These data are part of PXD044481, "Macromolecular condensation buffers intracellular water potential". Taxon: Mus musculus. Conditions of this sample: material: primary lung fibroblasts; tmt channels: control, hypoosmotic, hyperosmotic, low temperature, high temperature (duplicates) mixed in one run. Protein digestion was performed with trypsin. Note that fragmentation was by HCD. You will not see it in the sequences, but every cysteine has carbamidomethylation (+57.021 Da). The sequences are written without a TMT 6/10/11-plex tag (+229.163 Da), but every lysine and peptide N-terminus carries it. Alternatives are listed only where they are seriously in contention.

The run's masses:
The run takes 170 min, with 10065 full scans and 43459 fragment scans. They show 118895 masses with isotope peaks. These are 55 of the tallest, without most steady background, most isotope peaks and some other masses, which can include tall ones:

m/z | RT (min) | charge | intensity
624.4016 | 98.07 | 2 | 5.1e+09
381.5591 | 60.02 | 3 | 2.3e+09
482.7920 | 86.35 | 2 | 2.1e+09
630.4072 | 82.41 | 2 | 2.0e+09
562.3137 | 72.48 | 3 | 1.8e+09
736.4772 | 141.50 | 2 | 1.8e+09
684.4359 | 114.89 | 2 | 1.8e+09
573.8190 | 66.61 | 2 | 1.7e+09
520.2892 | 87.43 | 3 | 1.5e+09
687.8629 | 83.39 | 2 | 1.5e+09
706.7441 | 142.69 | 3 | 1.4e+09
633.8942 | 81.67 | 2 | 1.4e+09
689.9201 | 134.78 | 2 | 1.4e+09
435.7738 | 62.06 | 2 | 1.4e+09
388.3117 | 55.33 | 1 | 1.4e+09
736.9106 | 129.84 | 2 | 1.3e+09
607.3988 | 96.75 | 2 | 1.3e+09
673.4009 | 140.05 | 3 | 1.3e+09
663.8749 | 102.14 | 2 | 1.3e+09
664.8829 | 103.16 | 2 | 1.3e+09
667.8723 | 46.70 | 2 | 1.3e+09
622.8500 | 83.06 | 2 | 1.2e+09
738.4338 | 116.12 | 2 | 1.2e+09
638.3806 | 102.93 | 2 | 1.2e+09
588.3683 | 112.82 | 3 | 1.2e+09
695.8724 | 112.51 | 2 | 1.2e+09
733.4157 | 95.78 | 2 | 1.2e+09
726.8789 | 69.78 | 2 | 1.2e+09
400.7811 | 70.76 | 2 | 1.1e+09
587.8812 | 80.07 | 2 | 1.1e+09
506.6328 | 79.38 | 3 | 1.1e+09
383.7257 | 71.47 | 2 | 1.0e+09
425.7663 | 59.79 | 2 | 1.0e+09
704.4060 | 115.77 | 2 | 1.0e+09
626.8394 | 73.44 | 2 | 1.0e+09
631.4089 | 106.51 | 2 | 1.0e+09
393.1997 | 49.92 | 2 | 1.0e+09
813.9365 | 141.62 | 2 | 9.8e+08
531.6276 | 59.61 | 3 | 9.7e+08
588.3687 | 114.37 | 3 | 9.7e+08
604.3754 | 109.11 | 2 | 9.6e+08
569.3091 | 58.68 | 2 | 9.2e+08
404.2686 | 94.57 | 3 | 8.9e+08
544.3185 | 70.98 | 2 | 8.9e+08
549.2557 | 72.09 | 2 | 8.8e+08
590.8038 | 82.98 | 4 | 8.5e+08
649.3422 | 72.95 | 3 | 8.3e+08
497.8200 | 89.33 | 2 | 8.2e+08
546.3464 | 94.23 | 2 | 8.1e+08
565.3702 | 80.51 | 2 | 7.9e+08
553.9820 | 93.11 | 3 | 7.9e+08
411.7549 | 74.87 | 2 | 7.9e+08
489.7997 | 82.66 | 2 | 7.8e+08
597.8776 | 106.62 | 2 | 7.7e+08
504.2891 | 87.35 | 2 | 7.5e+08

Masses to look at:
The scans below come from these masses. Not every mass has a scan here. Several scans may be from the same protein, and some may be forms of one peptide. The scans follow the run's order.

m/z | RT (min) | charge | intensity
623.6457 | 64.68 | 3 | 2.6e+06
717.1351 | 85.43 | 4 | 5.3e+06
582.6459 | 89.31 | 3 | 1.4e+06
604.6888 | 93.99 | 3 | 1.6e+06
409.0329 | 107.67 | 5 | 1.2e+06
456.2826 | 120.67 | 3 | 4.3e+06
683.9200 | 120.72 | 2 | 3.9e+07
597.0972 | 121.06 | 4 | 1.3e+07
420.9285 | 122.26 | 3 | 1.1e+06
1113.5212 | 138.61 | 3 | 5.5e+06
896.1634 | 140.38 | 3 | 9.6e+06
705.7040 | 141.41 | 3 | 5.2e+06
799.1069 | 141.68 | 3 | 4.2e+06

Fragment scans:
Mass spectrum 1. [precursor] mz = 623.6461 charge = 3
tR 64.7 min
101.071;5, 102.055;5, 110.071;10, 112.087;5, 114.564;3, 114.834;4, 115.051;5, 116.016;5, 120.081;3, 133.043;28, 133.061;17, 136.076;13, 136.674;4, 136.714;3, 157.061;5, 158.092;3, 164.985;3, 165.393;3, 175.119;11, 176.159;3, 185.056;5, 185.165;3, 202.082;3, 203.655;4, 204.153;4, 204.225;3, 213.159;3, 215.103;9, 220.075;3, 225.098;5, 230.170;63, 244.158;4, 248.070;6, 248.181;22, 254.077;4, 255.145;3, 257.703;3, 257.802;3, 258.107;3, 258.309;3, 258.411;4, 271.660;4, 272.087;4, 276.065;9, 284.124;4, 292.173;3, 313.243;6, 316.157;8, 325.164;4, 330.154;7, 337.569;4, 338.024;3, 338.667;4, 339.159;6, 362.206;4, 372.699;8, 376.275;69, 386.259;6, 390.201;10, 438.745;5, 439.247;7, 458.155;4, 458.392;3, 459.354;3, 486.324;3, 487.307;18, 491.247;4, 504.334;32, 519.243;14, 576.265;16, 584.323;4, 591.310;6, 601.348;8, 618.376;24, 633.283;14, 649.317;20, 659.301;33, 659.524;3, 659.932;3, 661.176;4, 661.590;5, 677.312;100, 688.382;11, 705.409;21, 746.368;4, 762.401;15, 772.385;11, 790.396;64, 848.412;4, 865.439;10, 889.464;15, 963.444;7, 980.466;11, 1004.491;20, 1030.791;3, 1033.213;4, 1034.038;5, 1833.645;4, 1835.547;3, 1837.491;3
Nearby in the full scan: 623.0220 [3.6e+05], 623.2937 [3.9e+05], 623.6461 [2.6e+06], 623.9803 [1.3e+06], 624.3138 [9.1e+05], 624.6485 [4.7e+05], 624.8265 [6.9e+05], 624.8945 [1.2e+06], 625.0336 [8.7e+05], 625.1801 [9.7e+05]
Top candidate: CEGTIVDCSNQK (99%)
Assigned peaks: 376.275: y1 +K, 504.334: y2 +Q, 618.376: y3 +N, 705.409: y4 +S, 865.439: y5 +C, 980.466: y6 +D, 390.201: b1 +C, 519.243: b2 +E, 576.265: b3 +G, 677.312: b4 +T, 790.396: b5 +I, 889.464: b6 +V, 1004.491: b7 +D, 486.324: y2-H2O, 487.307: y2-NH3, 244.158: y2-NH3^2, 601.348: y3-NH3, 688.382: y4-NH3, 848.412: y5-NH3, 963.444: y6-NH3, 659.301: b4-H2O, 772.385: b5-H2O, 362.206: a1, 491.247: a2, 649.317: a4, 762.401: a5, 185.165: internal-IV-CO, 202.082: internal-SN, 213.159: internal-IV, 215.103: internal-VD, 220.075: internal-CS-CO, 248.070: internal-CS, 276.065: internal-DC, 101.071: immonium Q, 102.055: immonium E, 133.043: immonium C(cam), 230.170: cleaved tag

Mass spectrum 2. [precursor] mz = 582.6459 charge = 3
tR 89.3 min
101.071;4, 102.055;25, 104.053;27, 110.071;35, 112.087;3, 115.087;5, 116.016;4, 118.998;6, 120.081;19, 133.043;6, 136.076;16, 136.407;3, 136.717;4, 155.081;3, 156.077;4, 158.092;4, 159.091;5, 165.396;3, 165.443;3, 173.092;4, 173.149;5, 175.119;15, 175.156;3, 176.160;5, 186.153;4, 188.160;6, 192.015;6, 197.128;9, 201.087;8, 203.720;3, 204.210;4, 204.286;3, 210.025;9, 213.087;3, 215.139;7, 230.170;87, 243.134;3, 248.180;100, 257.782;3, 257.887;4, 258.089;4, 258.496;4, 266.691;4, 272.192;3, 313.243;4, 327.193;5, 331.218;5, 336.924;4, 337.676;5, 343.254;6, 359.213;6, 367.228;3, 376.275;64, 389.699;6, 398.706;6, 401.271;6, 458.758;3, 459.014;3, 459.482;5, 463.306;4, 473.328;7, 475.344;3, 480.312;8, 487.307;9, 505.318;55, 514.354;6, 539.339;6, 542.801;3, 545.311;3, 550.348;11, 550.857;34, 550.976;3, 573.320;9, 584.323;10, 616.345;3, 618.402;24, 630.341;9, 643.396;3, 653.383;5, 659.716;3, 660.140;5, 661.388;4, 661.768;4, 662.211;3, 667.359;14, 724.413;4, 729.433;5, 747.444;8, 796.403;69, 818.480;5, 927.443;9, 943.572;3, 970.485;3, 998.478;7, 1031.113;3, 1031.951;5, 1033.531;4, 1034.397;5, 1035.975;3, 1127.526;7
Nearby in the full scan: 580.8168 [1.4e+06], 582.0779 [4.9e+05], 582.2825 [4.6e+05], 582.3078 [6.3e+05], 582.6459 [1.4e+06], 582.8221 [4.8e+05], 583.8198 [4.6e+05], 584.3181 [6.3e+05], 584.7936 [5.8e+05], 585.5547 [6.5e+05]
Top candidate: no peptide assigned

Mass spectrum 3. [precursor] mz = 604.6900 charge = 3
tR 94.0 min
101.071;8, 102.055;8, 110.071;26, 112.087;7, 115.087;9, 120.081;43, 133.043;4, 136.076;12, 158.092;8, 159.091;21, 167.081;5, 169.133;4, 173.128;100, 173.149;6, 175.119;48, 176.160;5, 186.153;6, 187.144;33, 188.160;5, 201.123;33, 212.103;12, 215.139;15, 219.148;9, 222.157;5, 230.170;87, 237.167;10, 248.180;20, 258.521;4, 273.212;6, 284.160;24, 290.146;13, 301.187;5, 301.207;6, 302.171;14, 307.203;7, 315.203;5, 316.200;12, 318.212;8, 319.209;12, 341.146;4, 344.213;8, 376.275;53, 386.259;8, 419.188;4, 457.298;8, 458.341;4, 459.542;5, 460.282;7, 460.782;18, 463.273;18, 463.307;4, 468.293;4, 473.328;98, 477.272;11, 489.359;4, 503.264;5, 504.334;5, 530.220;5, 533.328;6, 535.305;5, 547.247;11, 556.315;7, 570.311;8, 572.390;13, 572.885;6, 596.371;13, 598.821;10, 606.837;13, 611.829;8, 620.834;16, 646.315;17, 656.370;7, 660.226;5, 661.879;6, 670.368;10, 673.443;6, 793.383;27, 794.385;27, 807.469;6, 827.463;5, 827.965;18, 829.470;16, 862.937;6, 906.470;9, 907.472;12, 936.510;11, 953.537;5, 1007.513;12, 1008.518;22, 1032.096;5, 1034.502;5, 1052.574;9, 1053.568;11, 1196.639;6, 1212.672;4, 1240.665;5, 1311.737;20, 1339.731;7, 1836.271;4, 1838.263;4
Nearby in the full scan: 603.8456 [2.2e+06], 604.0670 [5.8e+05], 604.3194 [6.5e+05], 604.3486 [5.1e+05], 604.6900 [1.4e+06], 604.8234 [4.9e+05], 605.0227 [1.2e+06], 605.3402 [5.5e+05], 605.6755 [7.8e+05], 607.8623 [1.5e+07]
Top candidate: NIRPNEWTVPK (99%)
Assigned peaks: 376.275: y1 +K, 473.328: y2 +P, 237.167: y2^2, 572.390: y3 +V, 673.443: y4 +T, 344.213: b1 +N, 457.298: b2 +I, 307.203: b3^2 +R, 953.537: b6 +PNE, 477.272: b6^2, 570.311: b7^2 +W, 1240.665: b8 +T, 620.834: b8^2, 1339.731: b9 +V, 670.368: b9^2, 596.371: b3-NH3, 807.469: b5-NH3, 936.510: b6-NH3, 611.829: b8-H2O^2, 1212.672: a8, 1311.737: a9, 341.146: internal-PNE, 102.055: immonium E, 112.087: immonium R-NH3, 159.091: immonium W, 230.170: cleaved tag

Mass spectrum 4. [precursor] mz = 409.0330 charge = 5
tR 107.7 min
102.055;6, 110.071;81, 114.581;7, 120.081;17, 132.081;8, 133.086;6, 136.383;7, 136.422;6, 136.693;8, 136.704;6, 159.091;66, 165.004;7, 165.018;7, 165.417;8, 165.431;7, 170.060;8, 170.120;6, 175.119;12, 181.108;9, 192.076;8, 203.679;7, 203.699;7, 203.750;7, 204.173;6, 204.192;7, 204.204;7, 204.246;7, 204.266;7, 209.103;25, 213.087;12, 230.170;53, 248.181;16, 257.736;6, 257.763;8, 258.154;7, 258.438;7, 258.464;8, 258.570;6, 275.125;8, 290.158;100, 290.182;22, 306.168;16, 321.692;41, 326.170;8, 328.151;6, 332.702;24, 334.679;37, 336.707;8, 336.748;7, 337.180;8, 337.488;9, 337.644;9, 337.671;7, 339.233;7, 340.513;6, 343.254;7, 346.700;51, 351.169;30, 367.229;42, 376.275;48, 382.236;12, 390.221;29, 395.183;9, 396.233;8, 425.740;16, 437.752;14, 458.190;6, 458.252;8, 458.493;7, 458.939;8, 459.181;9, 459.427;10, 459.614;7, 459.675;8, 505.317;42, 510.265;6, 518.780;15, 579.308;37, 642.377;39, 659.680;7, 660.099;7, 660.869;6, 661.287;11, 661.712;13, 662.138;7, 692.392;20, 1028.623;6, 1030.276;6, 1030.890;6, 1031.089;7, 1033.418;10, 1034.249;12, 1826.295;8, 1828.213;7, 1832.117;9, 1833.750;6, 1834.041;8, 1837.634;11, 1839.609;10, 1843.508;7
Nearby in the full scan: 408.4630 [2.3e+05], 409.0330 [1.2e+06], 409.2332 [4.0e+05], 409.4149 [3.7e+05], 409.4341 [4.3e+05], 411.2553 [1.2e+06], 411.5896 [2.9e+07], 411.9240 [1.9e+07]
Top candidate: HPDLVTLWAHHEK (99%)
Assigned peaks: 376.275: y1 +K, 505.317: y2 +E, 642.377: y3 +H, 321.692: y3^2, 390.221: y4^2 +H, 425.740: y5^2 +A, 518.780: y6^2 +W, 367.229: b1 +H, 579.308: b3 +PD, 290.158: b3^2, 692.392: b4 +L, 346.700: b4^2, 396.233: b5^2 +V, 510.265: y6-NH3^2, 437.752: b6-H2O^2, 339.233: a1, 181.108: internal-AH-CO, 209.103: internal-AH, 213.087: internal-PD, 275.125: internal-HH, 326.170: internal-PDL, 395.183: internal-WAH, 102.055: immonium E, 110.071: immonium H, 159.091: immonium W, 230.170: cleaved tag

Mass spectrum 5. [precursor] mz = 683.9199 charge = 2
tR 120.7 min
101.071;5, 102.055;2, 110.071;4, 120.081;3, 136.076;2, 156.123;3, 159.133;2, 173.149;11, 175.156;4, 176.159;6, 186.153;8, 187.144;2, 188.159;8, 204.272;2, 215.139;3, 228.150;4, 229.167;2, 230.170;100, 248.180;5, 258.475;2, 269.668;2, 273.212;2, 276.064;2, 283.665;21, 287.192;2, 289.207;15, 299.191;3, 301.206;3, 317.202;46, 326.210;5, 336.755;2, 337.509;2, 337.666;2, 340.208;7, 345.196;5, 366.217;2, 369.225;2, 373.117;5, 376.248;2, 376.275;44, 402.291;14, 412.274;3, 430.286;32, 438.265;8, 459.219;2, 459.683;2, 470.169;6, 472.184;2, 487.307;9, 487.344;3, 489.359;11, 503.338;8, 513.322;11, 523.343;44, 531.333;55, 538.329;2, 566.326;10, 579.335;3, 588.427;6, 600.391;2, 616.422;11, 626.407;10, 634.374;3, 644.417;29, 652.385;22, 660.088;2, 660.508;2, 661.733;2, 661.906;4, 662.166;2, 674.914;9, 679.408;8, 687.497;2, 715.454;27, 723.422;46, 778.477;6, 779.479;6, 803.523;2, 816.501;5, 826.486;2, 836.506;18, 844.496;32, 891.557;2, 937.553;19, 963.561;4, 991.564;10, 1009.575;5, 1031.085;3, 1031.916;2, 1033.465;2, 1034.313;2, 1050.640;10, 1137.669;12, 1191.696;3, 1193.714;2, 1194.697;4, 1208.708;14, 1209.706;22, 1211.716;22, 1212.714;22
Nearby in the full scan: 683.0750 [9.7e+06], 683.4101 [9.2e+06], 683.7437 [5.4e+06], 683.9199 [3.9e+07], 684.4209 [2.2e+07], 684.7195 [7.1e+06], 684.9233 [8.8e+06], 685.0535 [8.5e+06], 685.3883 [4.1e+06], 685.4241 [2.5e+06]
Top candidate: SLTIAEFK (99%)
Assigned peaks: 376.275: y1 +K, 523.343: y2 +F, 652.385: y3 +E, 723.422: y4 +A, 836.506: y5 +I, 937.553: y6 +T, 1050.640: y7 +L, 317.202: b1 +S, 430.286: b2 +L, 531.333: b3 +T, 644.417: b4 +I, 715.454: b5 +A, 844.496: b6 +E, 991.564: b7 +F, 634.374: y3-H2O, 412.274: b2-H2O, 513.322: b3-H2O, 626.407: b4-H2O, 826.486: b6-H2O, 289.207: a1, 402.291: a2, 503.338: a3, 616.422: a4, 816.501: a6, 674.914: precursor-H2O^2, 187.144: internal-LT-CO, 215.139: internal-LT, 102.055: immonium E, 120.081: immonium F, 230.170: cleaved tag

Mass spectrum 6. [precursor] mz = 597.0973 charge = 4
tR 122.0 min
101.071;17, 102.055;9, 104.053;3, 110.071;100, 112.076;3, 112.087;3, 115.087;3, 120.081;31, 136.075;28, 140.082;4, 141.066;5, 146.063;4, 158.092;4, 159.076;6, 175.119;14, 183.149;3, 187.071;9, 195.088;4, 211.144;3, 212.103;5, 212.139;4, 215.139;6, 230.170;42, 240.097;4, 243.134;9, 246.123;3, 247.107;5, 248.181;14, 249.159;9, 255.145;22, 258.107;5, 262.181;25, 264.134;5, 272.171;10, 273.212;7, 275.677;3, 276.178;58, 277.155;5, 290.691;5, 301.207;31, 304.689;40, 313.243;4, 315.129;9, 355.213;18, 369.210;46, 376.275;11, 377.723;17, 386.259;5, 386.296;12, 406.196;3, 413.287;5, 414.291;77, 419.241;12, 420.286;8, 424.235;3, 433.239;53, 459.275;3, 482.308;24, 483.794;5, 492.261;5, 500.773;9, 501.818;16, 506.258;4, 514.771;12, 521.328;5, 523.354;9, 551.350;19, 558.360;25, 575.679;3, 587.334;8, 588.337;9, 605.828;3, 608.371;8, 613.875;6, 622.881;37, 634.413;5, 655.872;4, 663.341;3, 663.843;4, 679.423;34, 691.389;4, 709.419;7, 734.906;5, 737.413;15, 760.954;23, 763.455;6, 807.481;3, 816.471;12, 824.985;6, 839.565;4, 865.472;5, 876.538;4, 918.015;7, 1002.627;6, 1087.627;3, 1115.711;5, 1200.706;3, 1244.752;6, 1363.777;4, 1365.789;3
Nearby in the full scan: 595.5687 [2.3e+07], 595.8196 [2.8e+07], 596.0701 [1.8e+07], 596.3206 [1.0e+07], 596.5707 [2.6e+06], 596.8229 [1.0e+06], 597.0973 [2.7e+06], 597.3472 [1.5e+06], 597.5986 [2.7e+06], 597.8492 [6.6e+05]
Top candidate: ALHGEQYLELYKPLPR (99%)
Assigned peaks: 175.119: y1 +R, 272.171: y2 +P, 482.308: y4 +PL, 839.565: y5 +K, 420.286: y5^2, 1002.627: y6 +Y, 501.818: y6^2, 1115.711: y7 +L, 558.360: y7^2, 1244.752: y8 +E, 622.881: y8^2, 679.423: y9^2 +L, 760.954: y10^2 +Y, 824.985: y11^2 +Q, 918.015: y13^2 +GE, 301.207: b1 +A, 414.291: b2 +L, 551.350: b3 +H, 276.178: b3^2, 608.371: b4 +G, 304.689: b4^2, 737.413: b5 +E, 369.210: b5^2, 865.472: b6 +Q, 433.239: b6^2, 514.771: b7^2 +Y, 158.092: y1-NH3, 255.145: y2-NH3, 613.875: y8-H2O^2, 816.471: y11-NH3^2, 424.235: b6-H2O^2, 506.258: b7-NH3^2, 273.212: a1, 386.296: a2, 523.354: a3, 709.419: a5, 159.076: internal-GE-CO, 183.149: internal-PL-CO, 187.071: internal-GE, 195.088: internal-HG, 211.144: internal-PL, 215.139: internal-LE-CO, 240.097: internal-EQ-H2O, 243.134: internal-LE, 249.159: internal-YL-CO, 258.107: internal-EQ, 277.155: internal-YL, 315.129: internal-GEQ, 406.196: internal-YLE, 521.328: internal-YK, 634.413: internal-LYK, 763.455: internal-ELYK, 101.071: immonium Q, 102.055: immonium E, 110.071: immonium H, 112.087: immonium R-NH3, 136.075: immonium Y, 230.170: cleaved tag

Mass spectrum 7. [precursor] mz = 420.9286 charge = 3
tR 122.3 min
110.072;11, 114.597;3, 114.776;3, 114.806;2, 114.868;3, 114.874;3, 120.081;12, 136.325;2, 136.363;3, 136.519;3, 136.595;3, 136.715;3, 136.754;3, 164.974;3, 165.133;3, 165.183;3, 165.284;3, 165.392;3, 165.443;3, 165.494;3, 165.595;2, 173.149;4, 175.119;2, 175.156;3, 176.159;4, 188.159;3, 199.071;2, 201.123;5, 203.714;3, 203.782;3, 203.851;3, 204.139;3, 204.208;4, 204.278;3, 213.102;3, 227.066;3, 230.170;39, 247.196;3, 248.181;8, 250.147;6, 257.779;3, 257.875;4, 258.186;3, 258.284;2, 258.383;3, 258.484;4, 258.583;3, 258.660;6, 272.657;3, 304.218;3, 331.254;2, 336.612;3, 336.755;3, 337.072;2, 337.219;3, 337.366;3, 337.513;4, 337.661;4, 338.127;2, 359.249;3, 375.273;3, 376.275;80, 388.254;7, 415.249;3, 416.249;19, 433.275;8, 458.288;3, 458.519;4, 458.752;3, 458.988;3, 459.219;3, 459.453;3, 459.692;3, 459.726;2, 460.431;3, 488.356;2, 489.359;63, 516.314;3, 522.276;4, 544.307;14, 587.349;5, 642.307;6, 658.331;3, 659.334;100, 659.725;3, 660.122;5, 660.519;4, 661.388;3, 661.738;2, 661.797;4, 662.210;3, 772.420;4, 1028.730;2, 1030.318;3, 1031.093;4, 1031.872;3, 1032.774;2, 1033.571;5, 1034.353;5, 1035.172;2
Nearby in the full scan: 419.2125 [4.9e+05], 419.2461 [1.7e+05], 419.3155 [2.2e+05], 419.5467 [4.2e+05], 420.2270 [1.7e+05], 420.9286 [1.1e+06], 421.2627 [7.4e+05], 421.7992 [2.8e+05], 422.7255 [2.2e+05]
Top candidate: unassigned

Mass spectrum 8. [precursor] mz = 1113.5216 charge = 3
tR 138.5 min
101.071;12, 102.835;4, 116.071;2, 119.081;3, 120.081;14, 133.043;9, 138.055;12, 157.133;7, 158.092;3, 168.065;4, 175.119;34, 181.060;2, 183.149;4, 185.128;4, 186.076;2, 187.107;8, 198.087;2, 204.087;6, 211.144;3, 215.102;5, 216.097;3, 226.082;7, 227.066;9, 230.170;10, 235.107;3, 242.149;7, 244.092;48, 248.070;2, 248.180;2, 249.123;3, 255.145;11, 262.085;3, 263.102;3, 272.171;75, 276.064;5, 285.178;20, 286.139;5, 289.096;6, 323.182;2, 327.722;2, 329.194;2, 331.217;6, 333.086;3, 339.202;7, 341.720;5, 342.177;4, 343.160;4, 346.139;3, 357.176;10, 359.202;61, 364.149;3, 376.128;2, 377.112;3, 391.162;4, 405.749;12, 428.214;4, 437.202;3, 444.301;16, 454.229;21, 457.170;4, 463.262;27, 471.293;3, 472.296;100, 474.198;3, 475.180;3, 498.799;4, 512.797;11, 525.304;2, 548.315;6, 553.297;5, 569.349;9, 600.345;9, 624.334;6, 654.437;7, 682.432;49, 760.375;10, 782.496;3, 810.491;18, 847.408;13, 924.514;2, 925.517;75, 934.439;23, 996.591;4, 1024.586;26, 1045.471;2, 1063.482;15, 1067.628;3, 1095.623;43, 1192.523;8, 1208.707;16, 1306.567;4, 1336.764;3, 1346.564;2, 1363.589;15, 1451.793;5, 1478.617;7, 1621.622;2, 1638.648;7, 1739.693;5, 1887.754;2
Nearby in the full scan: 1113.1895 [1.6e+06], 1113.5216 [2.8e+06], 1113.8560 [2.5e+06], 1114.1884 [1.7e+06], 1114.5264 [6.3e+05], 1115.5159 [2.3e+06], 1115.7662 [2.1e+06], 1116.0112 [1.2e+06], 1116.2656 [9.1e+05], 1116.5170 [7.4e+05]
Top candidate: EIPIQDVAIQDFTCDGNEESSCQLSPR with an M+1 precursor (98%)
Assigned peaks: 175.119: y1 +R, 272.171: y2 +P, 359.202: y3 +S, 600.345: y5 +QL, 760.375: y6 +C, 847.408: y7 +S, 934.439: y8 +S, 1063.482: y9 +E, 1192.523: y10 +E, 1306.567: y11 +N, 1363.589: y12 +G, 1478.617: y13 +D, 1638.648: y14 +C, 1739.693: y15 +T, 472.296: b2 +EI, 569.349: b3 +P, 682.432: b4 +I, 810.491: b5 +Q, 925.517: b6 +D, 1024.586: b7 +V, 1095.623: b8 +A, 1208.707: b9 +I, 1336.764: b10 +Q, 1451.793: b11 +D, 158.092: y1-NH3, 255.145: y2-NH3, 342.177: y3-NH3, 1045.471: y9-H2O, 1346.564: y12-NH3, 1621.622: y14-NH3, 331.217: a1, 444.301: a2, 654.437: a4, 782.496: a5, 996.591: a7, 1067.628: a8, 157.133: internal-AI-CO, 183.149: internal-IP-CO, 185.128: internal-AI, 187.107: internal-DV-CO, 211.144: internal-IP, 215.102: internal-DV, 216.097: internal-QD-CO, 235.107: internal-DF-CO, 242.149: internal-IQ, 244.092: internal-QD, 248.070: internal-SC, 249.123: internal-FT, 262.085: internal-TC, 263.102: internal-DF, 276.064: internal-CD, 286.139: internal-DVA, 289.096: internal-CQ, 333.086: internal-CDG, 339.202: internal-PIQ, 343.160: internal-QDV, 346.139: internal-DFT-H2O, 357.176: internal-IQD, 364.149: internal-DFT, 376.128: internal-SCQ, 377.112: internal-TCD, 391.162: internal-QDF, 428.214: internal-AIQD, 454.229: internal-PIQD, 553.297: internal-PIQDV, 624.334: internal-PIQDVA, 101.071: immonium Q, 120.081: immonium F, 133.043: immonium C(cam), 230.170: cleaved tag

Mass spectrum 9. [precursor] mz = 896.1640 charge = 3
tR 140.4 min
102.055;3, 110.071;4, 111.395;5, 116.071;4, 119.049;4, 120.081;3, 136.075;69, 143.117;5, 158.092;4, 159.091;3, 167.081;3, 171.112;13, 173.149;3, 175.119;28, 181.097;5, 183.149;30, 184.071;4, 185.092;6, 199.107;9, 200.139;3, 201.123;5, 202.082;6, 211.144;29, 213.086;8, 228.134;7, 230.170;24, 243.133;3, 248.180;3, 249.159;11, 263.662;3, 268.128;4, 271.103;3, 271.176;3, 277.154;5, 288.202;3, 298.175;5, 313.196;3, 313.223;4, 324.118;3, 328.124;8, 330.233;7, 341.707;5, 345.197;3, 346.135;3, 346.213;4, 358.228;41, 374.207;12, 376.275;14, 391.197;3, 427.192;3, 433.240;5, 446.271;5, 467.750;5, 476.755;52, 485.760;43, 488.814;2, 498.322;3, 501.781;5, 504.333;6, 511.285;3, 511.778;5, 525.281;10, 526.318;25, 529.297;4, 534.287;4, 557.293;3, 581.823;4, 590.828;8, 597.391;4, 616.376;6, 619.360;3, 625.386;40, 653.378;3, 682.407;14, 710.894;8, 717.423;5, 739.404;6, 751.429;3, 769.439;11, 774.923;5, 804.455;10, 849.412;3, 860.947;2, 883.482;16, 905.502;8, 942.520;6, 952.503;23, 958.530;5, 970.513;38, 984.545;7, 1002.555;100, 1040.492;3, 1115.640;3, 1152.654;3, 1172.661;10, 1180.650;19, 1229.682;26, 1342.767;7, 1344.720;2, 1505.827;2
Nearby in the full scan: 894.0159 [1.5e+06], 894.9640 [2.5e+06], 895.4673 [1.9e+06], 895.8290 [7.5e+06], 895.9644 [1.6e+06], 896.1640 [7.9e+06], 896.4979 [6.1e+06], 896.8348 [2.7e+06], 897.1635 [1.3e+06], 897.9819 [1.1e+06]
Top candidate: QPAVGSNSPLYLGGIPTSTGLSALR with an M+1 precursor (99%)
Assigned peaks: 175.119: y1 +R, 288.202: y2 +L, 446.271: y4 +SA, 616.376: y6 +GL, 717.423: y7 +T, 804.455: y8 +S, 905.502: y9 +T, 1002.555: y10 +P, 501.781: y10^2, 1115.640: y11 +I, 1172.661: y12 +G, 1229.682: y13 +G, 1342.767: y14 +L, 1505.827: y15 +Y, 358.228: b1 +Q, 526.318: b3 +PA, 625.386: b4 +V, 682.407: b5 +G, 769.439: b6 +S, 883.482: b7 +N, 970.513: b8 +S, 1180.650: b10 +PL, 158.092: y1-NH3, 271.176: y2-NH3, 984.545: y10-H2O, 751.429: b6-H2O, 952.503: b8-H2O, 330.233: a1, 498.322: a3, 597.391: a4, 942.520: a8, 1152.654: a10, 143.117: internal-AV-CO, 167.081: internal-SP-H2O, 171.112: internal-AV, 181.097: internal-PT-H2O, 183.149: internal-PL-CO, 184.071: internal-SN-H2O, 185.092: internal-SP, 199.107: internal-PT, 201.123: internal-LS, 202.082: internal-SN, 211.144: internal-PL, 228.134: internal-AVG, 249.159: internal-LY-CO, 277.154: internal-LY, 298.175: internal-SPL, 346.135: internal-GSNS, 374.207: internal-PLY, 391.197: internal-YLGG, 557.293: internal-PTSTGL, 136.075: immonium Y, 230.170: cleaved tag

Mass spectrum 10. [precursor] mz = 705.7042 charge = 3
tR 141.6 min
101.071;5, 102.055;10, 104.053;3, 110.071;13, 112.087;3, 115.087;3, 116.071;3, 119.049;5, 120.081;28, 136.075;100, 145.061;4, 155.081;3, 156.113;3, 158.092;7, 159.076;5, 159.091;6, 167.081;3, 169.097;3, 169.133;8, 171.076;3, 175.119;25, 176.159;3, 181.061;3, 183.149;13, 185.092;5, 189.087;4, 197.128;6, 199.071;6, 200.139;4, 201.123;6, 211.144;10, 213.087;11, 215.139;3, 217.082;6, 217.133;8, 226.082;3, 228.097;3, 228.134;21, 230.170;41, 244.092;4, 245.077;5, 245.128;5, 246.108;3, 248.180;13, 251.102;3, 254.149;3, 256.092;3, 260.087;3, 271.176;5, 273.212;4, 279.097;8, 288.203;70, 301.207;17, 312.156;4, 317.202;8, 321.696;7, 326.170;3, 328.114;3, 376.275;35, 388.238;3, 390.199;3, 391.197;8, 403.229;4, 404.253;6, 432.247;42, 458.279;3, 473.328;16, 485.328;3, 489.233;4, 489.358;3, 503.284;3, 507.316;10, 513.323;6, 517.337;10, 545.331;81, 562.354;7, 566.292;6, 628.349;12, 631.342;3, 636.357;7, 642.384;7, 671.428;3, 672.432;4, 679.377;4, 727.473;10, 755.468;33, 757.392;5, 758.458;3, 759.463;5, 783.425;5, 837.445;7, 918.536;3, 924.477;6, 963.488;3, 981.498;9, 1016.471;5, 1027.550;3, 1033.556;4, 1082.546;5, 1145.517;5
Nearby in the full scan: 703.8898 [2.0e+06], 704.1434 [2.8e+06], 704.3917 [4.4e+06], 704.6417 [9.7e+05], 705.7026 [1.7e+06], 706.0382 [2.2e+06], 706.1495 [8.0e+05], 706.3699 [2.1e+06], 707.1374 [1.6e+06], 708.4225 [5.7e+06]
Top candidate: AMLPLYDTGSGTIYDLR (99%)
Assigned peaks: 175.119: y1 +R, 288.203: y2 +L, 403.229: y3 +D, 566.292: y4 +Y, 679.377: y5 +I, 837.445: y7 +GT, 924.477: y8 +S, 981.498: y9 +G, 1082.546: y10 +T, 301.207: b1 +A, 432.247: b2 +M, 545.331: b3 +L, 642.384: b4 +P, 755.468: b5 +L, 918.536: b6 +Y, 1033.556: b7 +D, 158.092: y1-NH3, 271.176: y2-NH3, 963.488: y9-H2O, 273.212: a1, 404.253: a2, 517.337: a3, 727.473: a5, 145.061: internal-GS, 159.076: internal-TG, 183.149: internal-LP-CO, 189.087: internal-DT-CO, 197.128: internal-TI-H2O, 199.071: internal-DT-H2O, 211.144: internal-LP, 215.139: internal-TI, 217.082: internal-DT, 228.097: internal-TGS-H2O, 246.108: internal-TGS, 251.102: internal-YD-CO, 279.097: internal-YD, 489.233: internal-PLYD, 104.053: immonium M, 112.087: immonium R-NH3, 136.075: immonium Y, 230.170: cleaved tag

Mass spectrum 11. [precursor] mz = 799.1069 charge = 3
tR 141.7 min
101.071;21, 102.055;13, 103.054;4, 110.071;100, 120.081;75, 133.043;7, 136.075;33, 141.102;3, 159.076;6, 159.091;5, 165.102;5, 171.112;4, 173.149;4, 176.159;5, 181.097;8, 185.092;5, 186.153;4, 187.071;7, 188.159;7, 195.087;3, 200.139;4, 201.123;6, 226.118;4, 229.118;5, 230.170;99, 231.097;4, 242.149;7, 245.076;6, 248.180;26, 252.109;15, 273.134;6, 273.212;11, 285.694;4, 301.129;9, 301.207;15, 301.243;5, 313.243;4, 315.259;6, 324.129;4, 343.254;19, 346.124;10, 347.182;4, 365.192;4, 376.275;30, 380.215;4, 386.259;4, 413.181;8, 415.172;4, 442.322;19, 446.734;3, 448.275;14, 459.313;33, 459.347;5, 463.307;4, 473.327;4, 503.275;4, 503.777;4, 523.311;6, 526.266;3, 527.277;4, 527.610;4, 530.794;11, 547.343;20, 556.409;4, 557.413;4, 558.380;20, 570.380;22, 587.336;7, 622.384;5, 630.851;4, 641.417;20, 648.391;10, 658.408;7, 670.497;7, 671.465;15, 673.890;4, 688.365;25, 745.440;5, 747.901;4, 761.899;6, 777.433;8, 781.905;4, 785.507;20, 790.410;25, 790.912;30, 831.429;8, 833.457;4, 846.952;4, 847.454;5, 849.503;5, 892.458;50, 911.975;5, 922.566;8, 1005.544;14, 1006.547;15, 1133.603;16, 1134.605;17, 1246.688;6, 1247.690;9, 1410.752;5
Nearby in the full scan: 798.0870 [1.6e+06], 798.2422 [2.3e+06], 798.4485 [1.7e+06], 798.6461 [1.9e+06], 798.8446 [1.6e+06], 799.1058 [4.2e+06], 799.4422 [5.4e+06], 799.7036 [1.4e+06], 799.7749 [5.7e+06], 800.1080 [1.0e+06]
Top candidate: AFVTEDIQLYHNLVM(ox)K (99%)
Assigned peaks: 376.275: y1 +K, 523.311: y2 +M(ox), 622.384: y3 +V, 849.503: y5 +NL, 301.207: b1 +A, 448.275: b2 +F, 547.343: b3 +V, 648.391: b4 +T, 777.433: b5 +E, 892.458: b6 +D, 1005.544: b7 +I, 1133.603: b8 +Q, 1246.688: b9 +L, 459.313: y2-CH4SO, 558.380: y3-CH4SO, 671.465: y4-CH4SO, 785.507: y5-CH4SO, 922.566: y6-CH4SO, 273.212: a1, 346.124: internal-TED, 365.192: internal-HNL, 415.172: internal-YHN, 101.071: immonium Q, 102.055: immonium E, 110.071: immonium H, 120.081: immonium F, 136.075: immonium Y, 230.170: cleaved tag, 1006.547: b7 M+1, 1134.605: b8 M+1, 1247.690: b9 M+1

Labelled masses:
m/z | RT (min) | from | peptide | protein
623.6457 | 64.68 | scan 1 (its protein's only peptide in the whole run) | CEGTIVDCSNQK | Slit3 (rests on one peptide)
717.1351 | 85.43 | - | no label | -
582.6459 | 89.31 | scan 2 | no label | -
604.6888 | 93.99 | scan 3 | NIRPNEWTVPK | Glce
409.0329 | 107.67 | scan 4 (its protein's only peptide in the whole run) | HPDLVTLWAHHEK | Pld2 (rests on one peptide)
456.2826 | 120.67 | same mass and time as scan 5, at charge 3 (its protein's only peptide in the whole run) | SLTIAEFK | Tbcb (rests on one peptide)
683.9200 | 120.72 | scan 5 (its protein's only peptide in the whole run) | SLTIAEFK | Tbcb (rests on one peptide)
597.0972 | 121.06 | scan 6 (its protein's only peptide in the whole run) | ALHGEQYLELYKPLPR | Hsd17b4 (rests on one peptide)
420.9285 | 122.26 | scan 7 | no label | -
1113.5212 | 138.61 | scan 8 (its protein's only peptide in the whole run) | EIPIQDVAIQDFTCDGNEESSCQLSPR with an M+1 precursor | Slit3 (rests on one peptide)
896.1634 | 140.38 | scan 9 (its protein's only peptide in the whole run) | QPAVGSNSPLYLGGIPTSTGLSALR with an M+1 precursor | Slit3 (rests on one peptide)
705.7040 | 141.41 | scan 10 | AMLPLYDTGSGTIYDLR | Glce
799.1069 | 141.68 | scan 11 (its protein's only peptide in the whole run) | AFVTEDIQLYHNLVM(ox)K | Selenom (rests on one peptide)

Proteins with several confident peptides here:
- Scans 1, 8 and 9: 3 peptides of Slit homolog 3 protein (Slit3, Q9WVB4). These scans cover residues 511-522, 698-724 and 1268-1292 of its 1523 residues.
- Scans 3 and 10: 2 peptides of D-glucuronyl C5-epimerase (Glce, Q9EPS3). These scans cover residues 245-255 and 548-564 of its 618 residues.